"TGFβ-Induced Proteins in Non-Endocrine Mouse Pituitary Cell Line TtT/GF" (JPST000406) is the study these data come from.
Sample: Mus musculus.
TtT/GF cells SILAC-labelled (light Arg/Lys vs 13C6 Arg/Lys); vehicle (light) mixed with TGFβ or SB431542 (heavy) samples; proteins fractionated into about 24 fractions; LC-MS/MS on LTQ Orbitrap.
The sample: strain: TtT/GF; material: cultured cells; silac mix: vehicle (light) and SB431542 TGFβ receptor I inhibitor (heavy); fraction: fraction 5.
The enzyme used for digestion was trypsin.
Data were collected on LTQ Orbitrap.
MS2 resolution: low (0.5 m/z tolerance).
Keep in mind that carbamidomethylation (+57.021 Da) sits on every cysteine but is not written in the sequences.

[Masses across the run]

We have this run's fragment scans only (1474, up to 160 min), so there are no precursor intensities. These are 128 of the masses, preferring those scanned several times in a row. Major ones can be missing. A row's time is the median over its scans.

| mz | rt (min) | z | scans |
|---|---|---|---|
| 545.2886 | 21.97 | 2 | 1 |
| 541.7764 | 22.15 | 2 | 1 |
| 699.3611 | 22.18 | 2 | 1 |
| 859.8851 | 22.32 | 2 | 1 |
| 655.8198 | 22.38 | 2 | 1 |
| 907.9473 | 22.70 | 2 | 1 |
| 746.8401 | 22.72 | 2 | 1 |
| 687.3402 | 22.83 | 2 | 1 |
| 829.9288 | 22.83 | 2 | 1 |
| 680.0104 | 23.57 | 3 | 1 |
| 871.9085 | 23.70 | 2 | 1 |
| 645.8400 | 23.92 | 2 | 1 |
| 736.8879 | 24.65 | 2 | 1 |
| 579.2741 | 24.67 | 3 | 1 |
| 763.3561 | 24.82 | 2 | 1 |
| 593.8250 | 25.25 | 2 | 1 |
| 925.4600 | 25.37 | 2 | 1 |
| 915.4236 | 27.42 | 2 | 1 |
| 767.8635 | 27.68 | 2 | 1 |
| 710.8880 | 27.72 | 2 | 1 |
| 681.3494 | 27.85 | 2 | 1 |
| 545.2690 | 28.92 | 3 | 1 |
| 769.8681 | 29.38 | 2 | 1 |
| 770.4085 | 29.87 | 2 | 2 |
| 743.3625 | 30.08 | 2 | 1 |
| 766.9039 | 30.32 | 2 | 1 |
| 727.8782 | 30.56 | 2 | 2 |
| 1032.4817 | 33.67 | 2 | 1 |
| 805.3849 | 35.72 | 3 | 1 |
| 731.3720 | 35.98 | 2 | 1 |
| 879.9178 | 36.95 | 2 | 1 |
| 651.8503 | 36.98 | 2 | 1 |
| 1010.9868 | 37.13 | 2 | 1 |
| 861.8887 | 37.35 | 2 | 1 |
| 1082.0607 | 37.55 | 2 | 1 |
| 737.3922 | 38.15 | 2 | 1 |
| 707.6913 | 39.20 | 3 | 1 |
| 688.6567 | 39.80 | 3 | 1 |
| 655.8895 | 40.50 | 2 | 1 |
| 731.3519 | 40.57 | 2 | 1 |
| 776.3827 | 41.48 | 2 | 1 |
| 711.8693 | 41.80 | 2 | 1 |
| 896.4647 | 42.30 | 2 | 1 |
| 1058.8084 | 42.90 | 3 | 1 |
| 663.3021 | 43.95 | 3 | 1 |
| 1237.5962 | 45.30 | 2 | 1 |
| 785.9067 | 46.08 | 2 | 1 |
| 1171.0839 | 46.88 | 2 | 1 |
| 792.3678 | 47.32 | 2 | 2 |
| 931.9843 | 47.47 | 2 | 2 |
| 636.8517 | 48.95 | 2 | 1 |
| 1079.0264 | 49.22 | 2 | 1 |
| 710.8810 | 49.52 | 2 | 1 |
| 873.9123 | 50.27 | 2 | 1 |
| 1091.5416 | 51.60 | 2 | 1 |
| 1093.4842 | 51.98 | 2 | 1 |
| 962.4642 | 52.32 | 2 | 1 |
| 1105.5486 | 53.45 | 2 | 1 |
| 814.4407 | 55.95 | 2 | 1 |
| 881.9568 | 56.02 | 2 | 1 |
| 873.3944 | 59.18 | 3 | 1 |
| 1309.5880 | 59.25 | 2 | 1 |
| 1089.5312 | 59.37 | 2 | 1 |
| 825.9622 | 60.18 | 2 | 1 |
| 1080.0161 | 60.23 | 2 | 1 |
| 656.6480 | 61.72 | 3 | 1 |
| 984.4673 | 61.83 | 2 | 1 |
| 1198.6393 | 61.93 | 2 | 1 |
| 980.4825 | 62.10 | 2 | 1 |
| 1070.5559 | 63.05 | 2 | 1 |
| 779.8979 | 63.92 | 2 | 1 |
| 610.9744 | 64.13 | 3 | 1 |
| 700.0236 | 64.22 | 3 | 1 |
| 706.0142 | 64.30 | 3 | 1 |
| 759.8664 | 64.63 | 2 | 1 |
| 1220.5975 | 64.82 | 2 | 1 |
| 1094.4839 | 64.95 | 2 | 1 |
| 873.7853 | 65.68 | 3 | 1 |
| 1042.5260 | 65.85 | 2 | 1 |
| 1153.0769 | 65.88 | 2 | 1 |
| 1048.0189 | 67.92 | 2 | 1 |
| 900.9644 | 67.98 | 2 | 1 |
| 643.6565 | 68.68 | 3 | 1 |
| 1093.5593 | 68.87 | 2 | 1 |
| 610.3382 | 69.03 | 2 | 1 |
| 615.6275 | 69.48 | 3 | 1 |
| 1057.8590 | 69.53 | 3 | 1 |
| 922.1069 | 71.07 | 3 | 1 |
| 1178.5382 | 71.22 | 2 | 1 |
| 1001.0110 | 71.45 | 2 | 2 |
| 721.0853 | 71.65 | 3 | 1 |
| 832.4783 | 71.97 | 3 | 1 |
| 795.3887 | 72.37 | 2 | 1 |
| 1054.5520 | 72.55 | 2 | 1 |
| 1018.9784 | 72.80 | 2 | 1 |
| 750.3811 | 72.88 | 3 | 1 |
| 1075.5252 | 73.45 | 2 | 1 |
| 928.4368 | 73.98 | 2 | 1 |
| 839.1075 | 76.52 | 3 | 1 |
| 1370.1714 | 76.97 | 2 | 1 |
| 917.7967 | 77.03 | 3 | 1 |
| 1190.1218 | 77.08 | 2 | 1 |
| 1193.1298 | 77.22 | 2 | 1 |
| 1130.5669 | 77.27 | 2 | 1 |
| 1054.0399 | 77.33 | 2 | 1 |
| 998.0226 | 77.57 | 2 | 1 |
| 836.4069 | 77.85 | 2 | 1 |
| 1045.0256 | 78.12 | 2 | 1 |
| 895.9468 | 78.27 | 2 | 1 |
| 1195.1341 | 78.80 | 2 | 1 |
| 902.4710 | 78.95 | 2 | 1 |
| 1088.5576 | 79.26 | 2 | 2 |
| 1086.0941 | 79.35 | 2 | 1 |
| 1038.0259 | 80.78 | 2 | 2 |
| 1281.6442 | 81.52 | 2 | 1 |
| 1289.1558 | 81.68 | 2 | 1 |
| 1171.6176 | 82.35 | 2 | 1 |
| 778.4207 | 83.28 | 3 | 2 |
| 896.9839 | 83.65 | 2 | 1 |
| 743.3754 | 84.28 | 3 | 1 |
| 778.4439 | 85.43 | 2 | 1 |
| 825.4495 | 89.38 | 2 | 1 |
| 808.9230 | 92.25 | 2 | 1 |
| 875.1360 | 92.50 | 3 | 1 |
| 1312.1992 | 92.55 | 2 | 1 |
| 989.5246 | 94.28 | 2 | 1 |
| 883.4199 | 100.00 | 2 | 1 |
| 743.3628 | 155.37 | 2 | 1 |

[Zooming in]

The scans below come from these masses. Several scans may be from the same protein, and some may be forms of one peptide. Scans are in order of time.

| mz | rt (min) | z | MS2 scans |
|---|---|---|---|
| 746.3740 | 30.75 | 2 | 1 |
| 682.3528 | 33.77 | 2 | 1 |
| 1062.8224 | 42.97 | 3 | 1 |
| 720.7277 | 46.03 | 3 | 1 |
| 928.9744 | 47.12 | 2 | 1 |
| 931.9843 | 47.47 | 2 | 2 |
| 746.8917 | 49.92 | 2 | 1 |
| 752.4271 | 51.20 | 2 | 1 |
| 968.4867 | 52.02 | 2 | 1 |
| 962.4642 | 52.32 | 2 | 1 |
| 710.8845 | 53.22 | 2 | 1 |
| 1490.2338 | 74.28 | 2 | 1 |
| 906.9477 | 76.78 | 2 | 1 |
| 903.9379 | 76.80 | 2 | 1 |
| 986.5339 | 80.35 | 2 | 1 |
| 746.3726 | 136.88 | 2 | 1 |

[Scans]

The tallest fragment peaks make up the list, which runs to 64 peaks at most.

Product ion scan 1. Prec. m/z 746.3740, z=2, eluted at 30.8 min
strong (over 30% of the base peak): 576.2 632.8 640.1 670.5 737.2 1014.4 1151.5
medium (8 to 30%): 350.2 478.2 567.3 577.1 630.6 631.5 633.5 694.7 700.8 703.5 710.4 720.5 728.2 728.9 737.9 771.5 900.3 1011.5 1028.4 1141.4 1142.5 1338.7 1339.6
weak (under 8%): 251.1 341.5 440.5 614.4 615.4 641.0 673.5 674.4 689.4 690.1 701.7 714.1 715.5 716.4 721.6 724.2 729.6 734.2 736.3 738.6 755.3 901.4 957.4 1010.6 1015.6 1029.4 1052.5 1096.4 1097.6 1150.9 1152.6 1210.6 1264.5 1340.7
Fragment assignments: 755.3 y_7, 957.4 y_9 +SD, 1014.4 y_10 +G, 1151.5 y_11 +H, 576.2 y_11 2+, 1264.5 y_12 +I, 632.8 y_12 2+, 689.4 y_13 2+ +I, 478.2 b_4, 1052.5 b_10, 1210.6 b_12 +SA, 1339.6 b_13 +E, 670.5 b_13 2+, 567.3 y_11-H2O 2+, 720.5 b_7-NH3, 1015.6 y_10 M+1, 1152.6 y_11 M+1, 1340.7 b_13 M+1
Sequence: NIIHGSDSVESAEK(+6), probability 99%

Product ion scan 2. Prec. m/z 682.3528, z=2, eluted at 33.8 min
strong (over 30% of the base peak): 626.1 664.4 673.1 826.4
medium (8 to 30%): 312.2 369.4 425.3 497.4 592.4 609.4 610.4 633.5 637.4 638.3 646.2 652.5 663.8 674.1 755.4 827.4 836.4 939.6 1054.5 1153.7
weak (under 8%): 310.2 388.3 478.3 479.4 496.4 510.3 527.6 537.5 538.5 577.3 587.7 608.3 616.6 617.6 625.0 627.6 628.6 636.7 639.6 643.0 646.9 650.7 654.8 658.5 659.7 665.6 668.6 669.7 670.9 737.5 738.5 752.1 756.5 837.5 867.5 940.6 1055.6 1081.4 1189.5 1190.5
Fragment assignments: 312.2 y_2 +HR, 497.4 y_4 +QG, 755.4 y_6 +EE, 826.4 y_7 +A, 939.6 y_8 +L, 1054.5 y_9 +D, 1153.7 y_10 +V, 577.3 y_10 2+, 626.1 y_11 2+ +P, 310.2 b_3 +LPV, 425.3 b_4 +D, 538.5 b_5 +L, 609.4 b_6 +A, 867.5 b_8 +EE, 1189.5 b_11 +QGH, 608.3 y_5-H2O, 737.5 y_6-H2O, 510.3 a_5, 369.4 y_3 or y_6-H2O 2+, 673.1 precursor-H2O 2+, 756.5 y_6 M+1, 827.4 y_7 M+1, 940.6 y_8 M+1, 1055.6 y_9 M+1, 1190.5 b_11 M+1
Sequence: LPVDLAEEQGHR, probability 99%

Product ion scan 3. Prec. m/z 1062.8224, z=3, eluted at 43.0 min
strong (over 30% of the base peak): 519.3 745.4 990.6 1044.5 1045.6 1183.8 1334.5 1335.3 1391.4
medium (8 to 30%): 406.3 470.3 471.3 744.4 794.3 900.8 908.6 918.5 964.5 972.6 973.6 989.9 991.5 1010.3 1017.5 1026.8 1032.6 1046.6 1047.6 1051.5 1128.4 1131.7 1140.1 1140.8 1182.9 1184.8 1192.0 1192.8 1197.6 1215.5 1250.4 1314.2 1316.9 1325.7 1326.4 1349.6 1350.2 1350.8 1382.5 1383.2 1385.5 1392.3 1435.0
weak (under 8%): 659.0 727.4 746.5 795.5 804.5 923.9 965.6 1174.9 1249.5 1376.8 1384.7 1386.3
Fragment assignments: 406.3 y_3 +PQR(+6), 519.3 y_4 +I, 908.6 y_7 +NCD, 1045.6 y_8 +H, 1215.5 y_10 +GL, 1316.9 y_11 +T, 659.0 y_11 2+, 1128.4 y_18 2+, 1192.0 y_19 2+ +Q, 1314.2 y_21 2+ +ED, 1385.5 y_23 2+ +AA, 923.9 y_23 3+, 1435.0 y_24 2+ +V, 804.5 b_8, 1140.1 b_20 2+, 1334.5 b_23 2+ +NCD, 1391.4 b_24 2+ +I, 1325.7 b_23-H2O 2+, 1046.6 y_8 M+1
Sequence: GTCVAAEDQR(+6)PINYCETGLHNCDIPQR(+6), probability 99%

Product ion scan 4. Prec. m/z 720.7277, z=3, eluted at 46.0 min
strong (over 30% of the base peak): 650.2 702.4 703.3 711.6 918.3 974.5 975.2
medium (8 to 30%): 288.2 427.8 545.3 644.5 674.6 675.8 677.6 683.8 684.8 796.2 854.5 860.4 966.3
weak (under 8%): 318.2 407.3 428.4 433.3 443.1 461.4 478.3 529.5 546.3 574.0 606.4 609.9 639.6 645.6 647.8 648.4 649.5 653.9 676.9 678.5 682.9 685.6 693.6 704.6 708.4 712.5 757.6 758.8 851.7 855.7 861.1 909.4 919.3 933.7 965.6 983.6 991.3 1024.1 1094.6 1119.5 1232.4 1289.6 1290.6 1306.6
Fragment assignments: 318.2 y_2 +HR(+6), 545.3 y_4 +QV, 644.5 y_5 +V, 757.6 y_6 +L, 854.5 y_7 +P, 427.8 y_7 2+, 983.6 y_8 +E, 609.9 y_10 2+ +TK(+6), 674.6 y_11 2+ +E, 796.2 y_13 2+ +NE, 860.4 y_14 2+ +E, 918.3 y_15 2+ +D, 974.5 y_16 2+ +L, 650.2 y_16 3+, 1024.1 y_17 2+ +V, 1306.6 b_11, 653.9 b_11 2+, 702.4 b_12 2+ +P, 546.3 y_4 M+1, 645.6 y_5 M+1, 855.7 y_7 M+1
Sequence: LVLDENEETK(+6)EPLVQVHR(+6), probability 99%

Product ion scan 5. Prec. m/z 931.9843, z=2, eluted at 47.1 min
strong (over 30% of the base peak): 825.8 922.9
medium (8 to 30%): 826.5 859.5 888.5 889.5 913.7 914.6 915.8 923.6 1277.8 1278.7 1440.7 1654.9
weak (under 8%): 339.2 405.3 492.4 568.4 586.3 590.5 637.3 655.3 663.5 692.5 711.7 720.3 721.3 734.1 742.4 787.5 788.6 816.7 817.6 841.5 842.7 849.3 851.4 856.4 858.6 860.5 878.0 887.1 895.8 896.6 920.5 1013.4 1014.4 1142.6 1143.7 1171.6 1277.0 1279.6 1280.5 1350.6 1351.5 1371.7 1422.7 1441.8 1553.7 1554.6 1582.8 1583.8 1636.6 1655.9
Fragment assignments: 692.5 y_6, 1277.8 y_11, 1440.7 y_12 +Y, 1553.7 y_13 +I, 1654.9 y_14 +T, 586.3 b_5, 1171.6 b_10, 1582.8 b_14, 1422.7 y_12-H2O, 568.4 b_5-H2O, 655.3 a_6, 922.9 precursor-H2O 2+, 1278.7 y_11 M+1, 1441.8 y_12 M+1, 1554.6 y_13 M+1, 1583.8 b_14 M+1, 1655.9 y_14 M+1
Sequence: HATIYPTEEELQAVQK(+6), probability 99%

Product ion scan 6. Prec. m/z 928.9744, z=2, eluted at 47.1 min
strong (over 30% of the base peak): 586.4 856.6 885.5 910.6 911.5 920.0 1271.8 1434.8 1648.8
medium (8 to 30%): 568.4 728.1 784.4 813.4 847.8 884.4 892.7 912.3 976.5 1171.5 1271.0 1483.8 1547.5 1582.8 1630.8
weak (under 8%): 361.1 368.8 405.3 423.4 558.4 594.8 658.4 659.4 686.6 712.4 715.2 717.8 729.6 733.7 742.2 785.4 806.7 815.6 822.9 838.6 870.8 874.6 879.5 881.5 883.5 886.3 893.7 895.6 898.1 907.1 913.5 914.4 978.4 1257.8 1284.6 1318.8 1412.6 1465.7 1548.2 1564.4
Against scan 5, the neutral mass is about 6.02 Da lighter. Recurring here: that scan's b_5, b_10 and b_14. Moved by the same mass: scan 5's y_6 to 686.6, y_11 to 1271.8, y_12 to 1434.8, y_13 to 1547.5, y_14 to 1648.8.
Fragment assignments: 686.6 y_6, 815.6 y_7 +E, 1271.8 y_11, 1434.8 y_12 +Y, 717.8 y_12 2+, 1547.5 y_13 +I, 1648.8 y_14 +T, 423.4 b_4, 586.4 b_5 +Y, 784.4 b_7 +PT, 913.5 b_8 +E, 1171.5 b_10 +EE, 1284.6 b_11 +L, 1412.6 b_12 +Q, 1483.8 b_13 +A, 1582.8 b_14 +V, 1630.8 y_14-H2O, 405.3 b_4-H2O, 568.4 b_5-H2O, 895.6 b_8-H2O, 1465.7 b_13-H2O, 558.4 a_5, 920.0 precursor-H2O 2+, 785.4 b_7 M+1, 914.4 b_8 M+1
Sequence: HATIYPTEEELQAVQK, probability 99%

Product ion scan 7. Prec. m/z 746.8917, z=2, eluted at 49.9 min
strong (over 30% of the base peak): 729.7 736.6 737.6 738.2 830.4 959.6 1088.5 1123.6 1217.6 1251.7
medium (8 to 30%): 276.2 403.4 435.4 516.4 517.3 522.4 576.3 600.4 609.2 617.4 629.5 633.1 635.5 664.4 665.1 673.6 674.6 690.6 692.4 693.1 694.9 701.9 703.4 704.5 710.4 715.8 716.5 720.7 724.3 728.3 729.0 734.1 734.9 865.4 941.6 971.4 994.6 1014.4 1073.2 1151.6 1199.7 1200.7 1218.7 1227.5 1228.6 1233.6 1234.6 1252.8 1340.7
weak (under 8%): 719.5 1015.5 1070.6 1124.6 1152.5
Fragment assignments: 403.4 y_3 +HLK(+6), 516.4 y_4 +L, 629.5 y_5 +L, 716.5 y_6 +S, 830.4 y_7 +N, 959.6 y_8 +E, 1088.5 y_9 +E, 1217.6 y_10 +E, 673.6 y_11 2+ +Q, 276.2 b_2 +FQ, 1227.5 b_10, 1340.7 b_11 +L, 941.6 y_8-H2O, 1070.6 y_9-H2O, 738.2 precursor-H2O 2+, 517.3 y_4 M+1, 1218.7 y_10 M+1, 1228.6 b_10 M+1
Sequence: FQEEENSLLHLK(+6), probability 99%

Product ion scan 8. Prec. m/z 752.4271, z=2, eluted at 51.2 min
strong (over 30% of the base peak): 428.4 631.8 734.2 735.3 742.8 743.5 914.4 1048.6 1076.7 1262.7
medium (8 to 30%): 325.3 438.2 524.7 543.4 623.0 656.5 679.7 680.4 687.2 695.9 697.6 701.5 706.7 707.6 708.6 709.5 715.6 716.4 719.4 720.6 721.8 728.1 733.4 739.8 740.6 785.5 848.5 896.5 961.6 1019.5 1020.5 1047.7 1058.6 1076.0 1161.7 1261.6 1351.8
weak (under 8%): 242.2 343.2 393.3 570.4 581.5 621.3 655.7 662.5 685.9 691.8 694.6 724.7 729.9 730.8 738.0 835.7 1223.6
Fragment assignments: 428.4 y_3 +FQK(+6), 543.4 y_4 +D, 656.5 y_5 +L, 785.5 y_6 +E, 393.3 y_6 2+, 914.4 y_7 +E, 1048.6 y_8 +K(+6), 524.7 y_8 2+, 1161.7 y_9 +L, 581.5 y_9 2+, 1262.7 y_10 +T, 631.8 y_10 2+, 695.9 y_11 2+ +Q, 242.2 b_2 +LQ, 343.2 b_3 +T, 719.4 b_6 +LK(+6)E, 848.5 b_7 +E, 961.6 b_8 +L, 1076.7 b_9 +D, 1223.6 b_10 +F, 1351.8 b_11 +Q, 896.5 y_7-H2O, 325.3 b_3-H2O, 438.2 b_4-H2O, 701.5 b_6-H2O, 1058.6 b_9-H2O, 743.5 precursor-H2O 2+
Sequence: LQTLK(+6)EELDFQK(+6), probability 99%

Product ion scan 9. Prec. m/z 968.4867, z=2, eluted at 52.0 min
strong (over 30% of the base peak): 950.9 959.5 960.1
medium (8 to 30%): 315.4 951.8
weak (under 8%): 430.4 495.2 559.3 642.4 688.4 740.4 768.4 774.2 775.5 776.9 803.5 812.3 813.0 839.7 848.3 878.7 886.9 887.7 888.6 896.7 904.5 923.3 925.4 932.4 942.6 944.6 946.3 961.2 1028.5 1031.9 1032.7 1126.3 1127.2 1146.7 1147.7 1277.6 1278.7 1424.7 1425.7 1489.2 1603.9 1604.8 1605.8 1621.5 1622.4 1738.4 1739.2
Fragment assignments: 315.4 y_2 +K(+6)R(+6), 430.4 y_3 +D, 775.5 y_6 +SEE, 888.6 y_7 +L, 1032.7 y_9 +GS, 1146.7 y_10 +N, 1277.6 y_11 +M, 1424.7 y_12 +F, 812.3 y_14 2+ +AQ, 904.5 b_8, 642.4 b_6-NH3, 944.6 b_9-NH3, 1603.9 b_15-H2O, 959.5 precursor-H2O 2+, 1147.7 y_10 M+1, 1278.7 y_11 M+1, 1425.7 y_12 M+1
Sequence: QLAAQFMNGSLSEEDK(+6)R(+6), probability 99%

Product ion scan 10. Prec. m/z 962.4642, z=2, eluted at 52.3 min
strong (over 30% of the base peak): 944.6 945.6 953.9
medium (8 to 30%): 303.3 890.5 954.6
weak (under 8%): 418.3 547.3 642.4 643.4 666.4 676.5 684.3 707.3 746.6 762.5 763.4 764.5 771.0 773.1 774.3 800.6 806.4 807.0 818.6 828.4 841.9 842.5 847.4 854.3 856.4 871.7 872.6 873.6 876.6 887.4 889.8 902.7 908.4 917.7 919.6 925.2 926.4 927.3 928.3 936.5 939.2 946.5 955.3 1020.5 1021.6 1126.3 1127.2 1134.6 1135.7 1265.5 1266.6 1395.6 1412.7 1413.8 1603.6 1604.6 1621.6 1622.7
Compared with scan 9, the neutral mass is about 12.05 Da lighter. Moved by the same mass: scan 9's y_2 to 303.3, y_6 to 763.4, y_10 to 1134.6, y_11 to 1265.5, y_12 to 1412.7.
Fragment assignments: 303.3 y_2 +KR, 547.3 y_4 +ED, 763.4 y_6 +SE, 1134.6 y_10, 1265.5 y_11 +M, 1412.7 y_12 +F, 806.4 y_14 2+ +AQ, 841.9 y_15 2+ +A, 1621.6 b_15, 642.4 b_6-NH3, 944.6 b_9-NH3, 1603.6 b_15-H2O, 762.5 a_7, 953.9 precursor-H2O 2+, 643.4 b_6-NH3 M+1, 764.5 y_6 M+1, 945.6 b_9-NH3 M+1, 1135.7 y_10 M+1, 1266.6 y_11 M+1, 1413.8 y_12 M+1, 1622.7 b_15 M+1
Sequence: QLAAQFMNGSLSEEDKR, probability 99%

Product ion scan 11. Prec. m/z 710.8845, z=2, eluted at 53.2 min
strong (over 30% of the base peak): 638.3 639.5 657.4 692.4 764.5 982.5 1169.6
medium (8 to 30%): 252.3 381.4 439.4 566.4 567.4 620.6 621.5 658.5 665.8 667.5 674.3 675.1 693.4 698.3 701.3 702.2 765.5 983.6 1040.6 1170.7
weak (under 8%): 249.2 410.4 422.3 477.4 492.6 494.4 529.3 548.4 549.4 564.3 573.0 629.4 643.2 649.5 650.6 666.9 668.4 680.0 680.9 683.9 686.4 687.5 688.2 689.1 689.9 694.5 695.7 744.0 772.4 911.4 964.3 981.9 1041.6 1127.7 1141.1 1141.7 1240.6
Fragment assignments: 252.3 y_2 +AR(+6), 381.4 y_3 +E, 657.4 y_5 +FE, 772.4 y_6 +D, 982.5 y_8 +PL, 573.0 y_9 2+ +R(+6), 629.4 y_10 2+ +L, 439.4 b_3 +YLR(+6), 649.5 b_5 +PL, 764.5 b_6 +D, 1040.6 b_8 +FE, 1169.6 b_9 +E, 1240.6 b_10 +A, 1127.7 y_9-NH3, 620.6 y_10-H2O 2+, 422.3 b_3-NH3, 249.2 a_2, 621.5 a_5, 1141.7 a_9, 702.2 precursor-H2O 2+, 658.5 y_5 M+1, 765.5 b_6 M+1, 983.6 y_8 M+1, 1041.6 b_8 M+1, 1170.7 b_9 M+1
Sequence: YLR(+6)PLDFEEAR(+6), probability 99%

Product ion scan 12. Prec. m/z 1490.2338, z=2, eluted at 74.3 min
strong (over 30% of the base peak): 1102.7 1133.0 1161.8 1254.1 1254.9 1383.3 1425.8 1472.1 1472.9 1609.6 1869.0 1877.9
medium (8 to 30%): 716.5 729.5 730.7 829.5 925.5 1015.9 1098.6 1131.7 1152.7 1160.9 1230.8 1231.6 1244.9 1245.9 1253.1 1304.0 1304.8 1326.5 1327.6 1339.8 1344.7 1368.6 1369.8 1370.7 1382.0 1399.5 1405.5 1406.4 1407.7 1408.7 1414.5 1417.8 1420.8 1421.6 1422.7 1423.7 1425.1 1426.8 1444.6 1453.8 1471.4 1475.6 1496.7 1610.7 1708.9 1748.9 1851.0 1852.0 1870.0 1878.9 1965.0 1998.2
Fragment assignments: 716.5 y_6, 829.5 y_7 +L, 1102.7 y_10 +SGE, 1231.6 y_11 +E, 1368.6 y_12 +H, 1425.8 y_13 +G, 1496.7 y_14 +A, 1609.6 y_15 +I, 1708.9 y_16 +V, 1869.0 y_17 +C, 1133.0 y_21 2+, 1161.8 y_22 2+ +G, 1254.9 y_23 2+ +W, 1339.8 y_25 2+ +AV, 1383.3 y_26 2+ +S, 925.5 b_9, 1748.9 b_17, 1877.9 b_18 +E, 1965.0 b_19 +S, 1407.7 y_13-H2O, 1851.0 y_17-H2O, 1408.7 y_13-H2O M+1, 1426.8 y_13 M+1, 1610.7 y_15 M+1, 1852.0 y_17-H2O M+1, 1870.0 y_17 M+1, 1878.9 b_18 M+1
Sequence: ITSAVWGPLGECVIAGHESGELNQYSAK(+6), probability 99%

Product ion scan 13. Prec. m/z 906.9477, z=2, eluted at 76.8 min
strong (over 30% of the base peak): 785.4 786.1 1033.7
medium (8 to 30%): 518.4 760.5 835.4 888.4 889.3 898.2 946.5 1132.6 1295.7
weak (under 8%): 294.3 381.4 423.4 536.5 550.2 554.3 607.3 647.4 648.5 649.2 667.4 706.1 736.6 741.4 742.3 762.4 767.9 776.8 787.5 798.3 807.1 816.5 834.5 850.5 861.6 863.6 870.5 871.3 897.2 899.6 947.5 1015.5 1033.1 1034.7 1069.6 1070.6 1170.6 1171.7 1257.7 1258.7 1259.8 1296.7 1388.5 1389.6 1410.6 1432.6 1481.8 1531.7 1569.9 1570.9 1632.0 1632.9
Fragment assignments: 381.4 y_3 +VTR(+6), 518.4 y_4 +H, 647.4 y_5 +E, 760.5 y_6 +L, 946.5 y_8 +GE, 1033.7 y_9 +S, 1132.6 y_10 +V, 706.1 y_12 2+ +DY, 1481.8 y_13 +A, 741.4 y_13 2+, 807.1 y_14 2+ +M, 1432.6 b_13, 1531.7 b_14 +V, 1015.5 y_9-H2O, 762.4 b_7-H2O, 1295.7 y_11 or b_12, 898.2 precursor-H2O 2+, 947.5 y_8 M+1, 1034.7 y_9 M+1
Sequence: ISMADYVSGELEHVTR(+6), probability 99%

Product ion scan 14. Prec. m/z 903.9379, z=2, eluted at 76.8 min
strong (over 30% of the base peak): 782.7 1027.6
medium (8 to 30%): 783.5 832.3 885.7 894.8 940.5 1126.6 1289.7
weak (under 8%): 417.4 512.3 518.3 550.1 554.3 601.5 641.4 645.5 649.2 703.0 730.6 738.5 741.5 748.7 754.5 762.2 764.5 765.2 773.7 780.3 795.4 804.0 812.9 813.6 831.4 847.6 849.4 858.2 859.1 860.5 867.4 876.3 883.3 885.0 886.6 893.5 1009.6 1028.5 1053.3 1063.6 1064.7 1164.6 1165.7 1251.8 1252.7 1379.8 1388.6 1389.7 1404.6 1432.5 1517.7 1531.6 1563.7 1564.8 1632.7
Compared with scan 13, this peptide measures about 6.02 Da lighter. Moved by the same mass: that scan's y_4 to 512.3, y_5 to 641.4, y_6 to 754.5, y_8 to 940.5, y_9 to 1027.6.
Fragment assignments: 512.3 y_4, 641.4 y_5 +E, 754.5 y_6 +L, 940.5 y_8 +GE, 1027.6 y_9 +S, 1126.6 y_10 +V, 1289.7 y_11 +Y, 738.5 y_13 2+ +AD, 804.0 y_14 2+ +M, 847.6 y_15 2+ +S, 780.3 b_7, 867.4 b_8 +S, 1632.7 b_15, 849.4 b_8-H2O, 894.8 precursor-H2O 2+, 1028.5 y_9 M+1
Sequence: ISMADYVSGELEHVTR, probability 99%

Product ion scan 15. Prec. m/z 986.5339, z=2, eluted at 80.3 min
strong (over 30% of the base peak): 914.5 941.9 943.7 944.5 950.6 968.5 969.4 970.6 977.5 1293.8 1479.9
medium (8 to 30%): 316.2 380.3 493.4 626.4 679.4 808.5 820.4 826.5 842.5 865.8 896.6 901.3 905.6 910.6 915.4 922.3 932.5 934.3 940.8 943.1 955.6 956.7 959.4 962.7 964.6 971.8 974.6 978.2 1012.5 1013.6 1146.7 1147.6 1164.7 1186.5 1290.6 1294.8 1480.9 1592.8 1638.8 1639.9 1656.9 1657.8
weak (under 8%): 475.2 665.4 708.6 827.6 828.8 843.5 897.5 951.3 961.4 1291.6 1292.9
Fragment assignments: 316.2 y_2 +YK(+6), 1012.5 y_8, 1146.7 y_9 +K(+6), 1293.8 y_10 +F, 1479.9 y_11 +W, 865.8 y_13 2+ +HL, 922.3 y_14 2+ +I, 380.3 b_3 +EIH, 493.4 b_4 +L, 679.4 b_5 +W, 826.5 b_6 +F, 1656.9 b_13, 910.6 b_14 2+ +Y, 475.2 b_4-H2O, 808.5 b_6-H2O, 932.5 a_7, 977.5 precursor-H2O 2+, 827.6 b_6 M+1, 1013.6 y_8 M+1, 1147.6 y_9 M+1, 1294.8 y_10 M+1, 1480.9 y_11 M+1, 1657.8 b_13 M+1
Sequence: EIHLWFK(+6)PEELIDYK(+6), probability 99%

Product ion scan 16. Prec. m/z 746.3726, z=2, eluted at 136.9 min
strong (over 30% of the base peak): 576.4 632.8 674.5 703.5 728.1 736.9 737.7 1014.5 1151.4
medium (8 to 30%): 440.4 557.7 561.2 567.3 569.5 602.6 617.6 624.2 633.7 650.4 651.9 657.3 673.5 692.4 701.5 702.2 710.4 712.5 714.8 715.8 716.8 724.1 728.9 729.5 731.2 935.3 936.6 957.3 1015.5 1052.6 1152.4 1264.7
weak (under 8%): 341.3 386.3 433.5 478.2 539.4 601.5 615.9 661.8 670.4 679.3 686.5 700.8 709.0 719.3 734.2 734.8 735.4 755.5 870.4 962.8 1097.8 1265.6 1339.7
Same precursor as scan 1, but 106 min later. Shared peaks include that scan's b_13 2+, y_7, y_9, y_10, y_11, y_11 2+, y_12 and y_12 2+.
Fragment assignments: 440.4 y_4, 569.5 y_5 +E, 755.5 y_7 +SV, 870.4 y_8 +D, 957.3 y_9 +S, 1014.5 y_10 +G, 1151.4 y_11 +H, 576.4 y_11 2+, 1264.7 y_12 +I, 632.8 y_12 2+, 341.3 b_3 +NII, 478.2 b_4 +H, 1052.6 b_10, 1339.7 b_13 +SAE, 670.4 b_13 2+, 650.4 y_6-H2O, 719.3 b_7-H2O, 737.7 precursor-H2O 2+, 1015.5 y_10 M+1, 1152.4 y_11 M+1, 1265.6 y_12 M+1
Sequence: NIIHGSDSVESAEK(+6), probability 99%

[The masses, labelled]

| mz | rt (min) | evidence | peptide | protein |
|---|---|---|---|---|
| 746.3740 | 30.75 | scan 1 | NIIHGSDSVESAEK(+6) | Nme2 |
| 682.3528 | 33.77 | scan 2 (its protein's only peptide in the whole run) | LPVDLAEEQGHR | Cdkn2b (rests on one peptide) |
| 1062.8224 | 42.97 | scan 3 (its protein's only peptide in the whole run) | GTCVAAEDQR(+6)PINYCETGLHNCDIPQR(+6) | Nid1 (rests on one peptide) |
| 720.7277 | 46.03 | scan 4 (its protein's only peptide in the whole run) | LVLDENEETK(+6)EPLVQVHR(+6) | Atrx (rests on one peptide) |
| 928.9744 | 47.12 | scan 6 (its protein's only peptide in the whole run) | HATIYPTEEELQAVQK | Zfr (rests on one peptide) |
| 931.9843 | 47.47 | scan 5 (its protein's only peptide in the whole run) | HATIYPTEEELQAVQK(+6) | Zfr (rests on one peptide) |
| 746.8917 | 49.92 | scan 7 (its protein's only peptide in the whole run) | FQEEENSLLHLK(+6) | Pon2 (rests on one peptide) |
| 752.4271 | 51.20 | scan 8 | LQTLK(+6)EELDFQK(+6) | Lmna |
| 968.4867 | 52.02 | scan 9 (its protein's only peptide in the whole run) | QLAAQFMNGSLSEEDK(+6)R(+6) | Bid (rests on one peptide) |
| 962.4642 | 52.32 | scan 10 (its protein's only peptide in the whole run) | QLAAQFMNGSLSEEDKR | Bid (rests on one peptide) |
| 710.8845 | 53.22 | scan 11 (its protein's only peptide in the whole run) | YLR(+6)PLDFEEAR(+6) | Kifbp (rests on one peptide) |
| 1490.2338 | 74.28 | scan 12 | ITSAVWGPLGECVIAGHESGELNQYSAK(+6) | Eif3i |
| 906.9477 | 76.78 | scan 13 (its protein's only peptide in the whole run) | ISMADYVSGELEHVTR(+6) | Pfkl (rests on one peptide) |
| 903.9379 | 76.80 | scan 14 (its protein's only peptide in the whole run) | ISMADYVSGELEHVTR | Pfkl (rests on one peptide) |
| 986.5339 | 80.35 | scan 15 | EIHLWFK(+6)PEELIDYK(+6) | Nme2 |
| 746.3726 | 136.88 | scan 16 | NIIHGSDSVESAEK(+6) | Nme2 |

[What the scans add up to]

- Scans 1, 15 and 16: 2 peptides of Nucleoside diphosphate kinase B (Nme2, Q01768). These scans cover residues 115-143 of its 152 residues.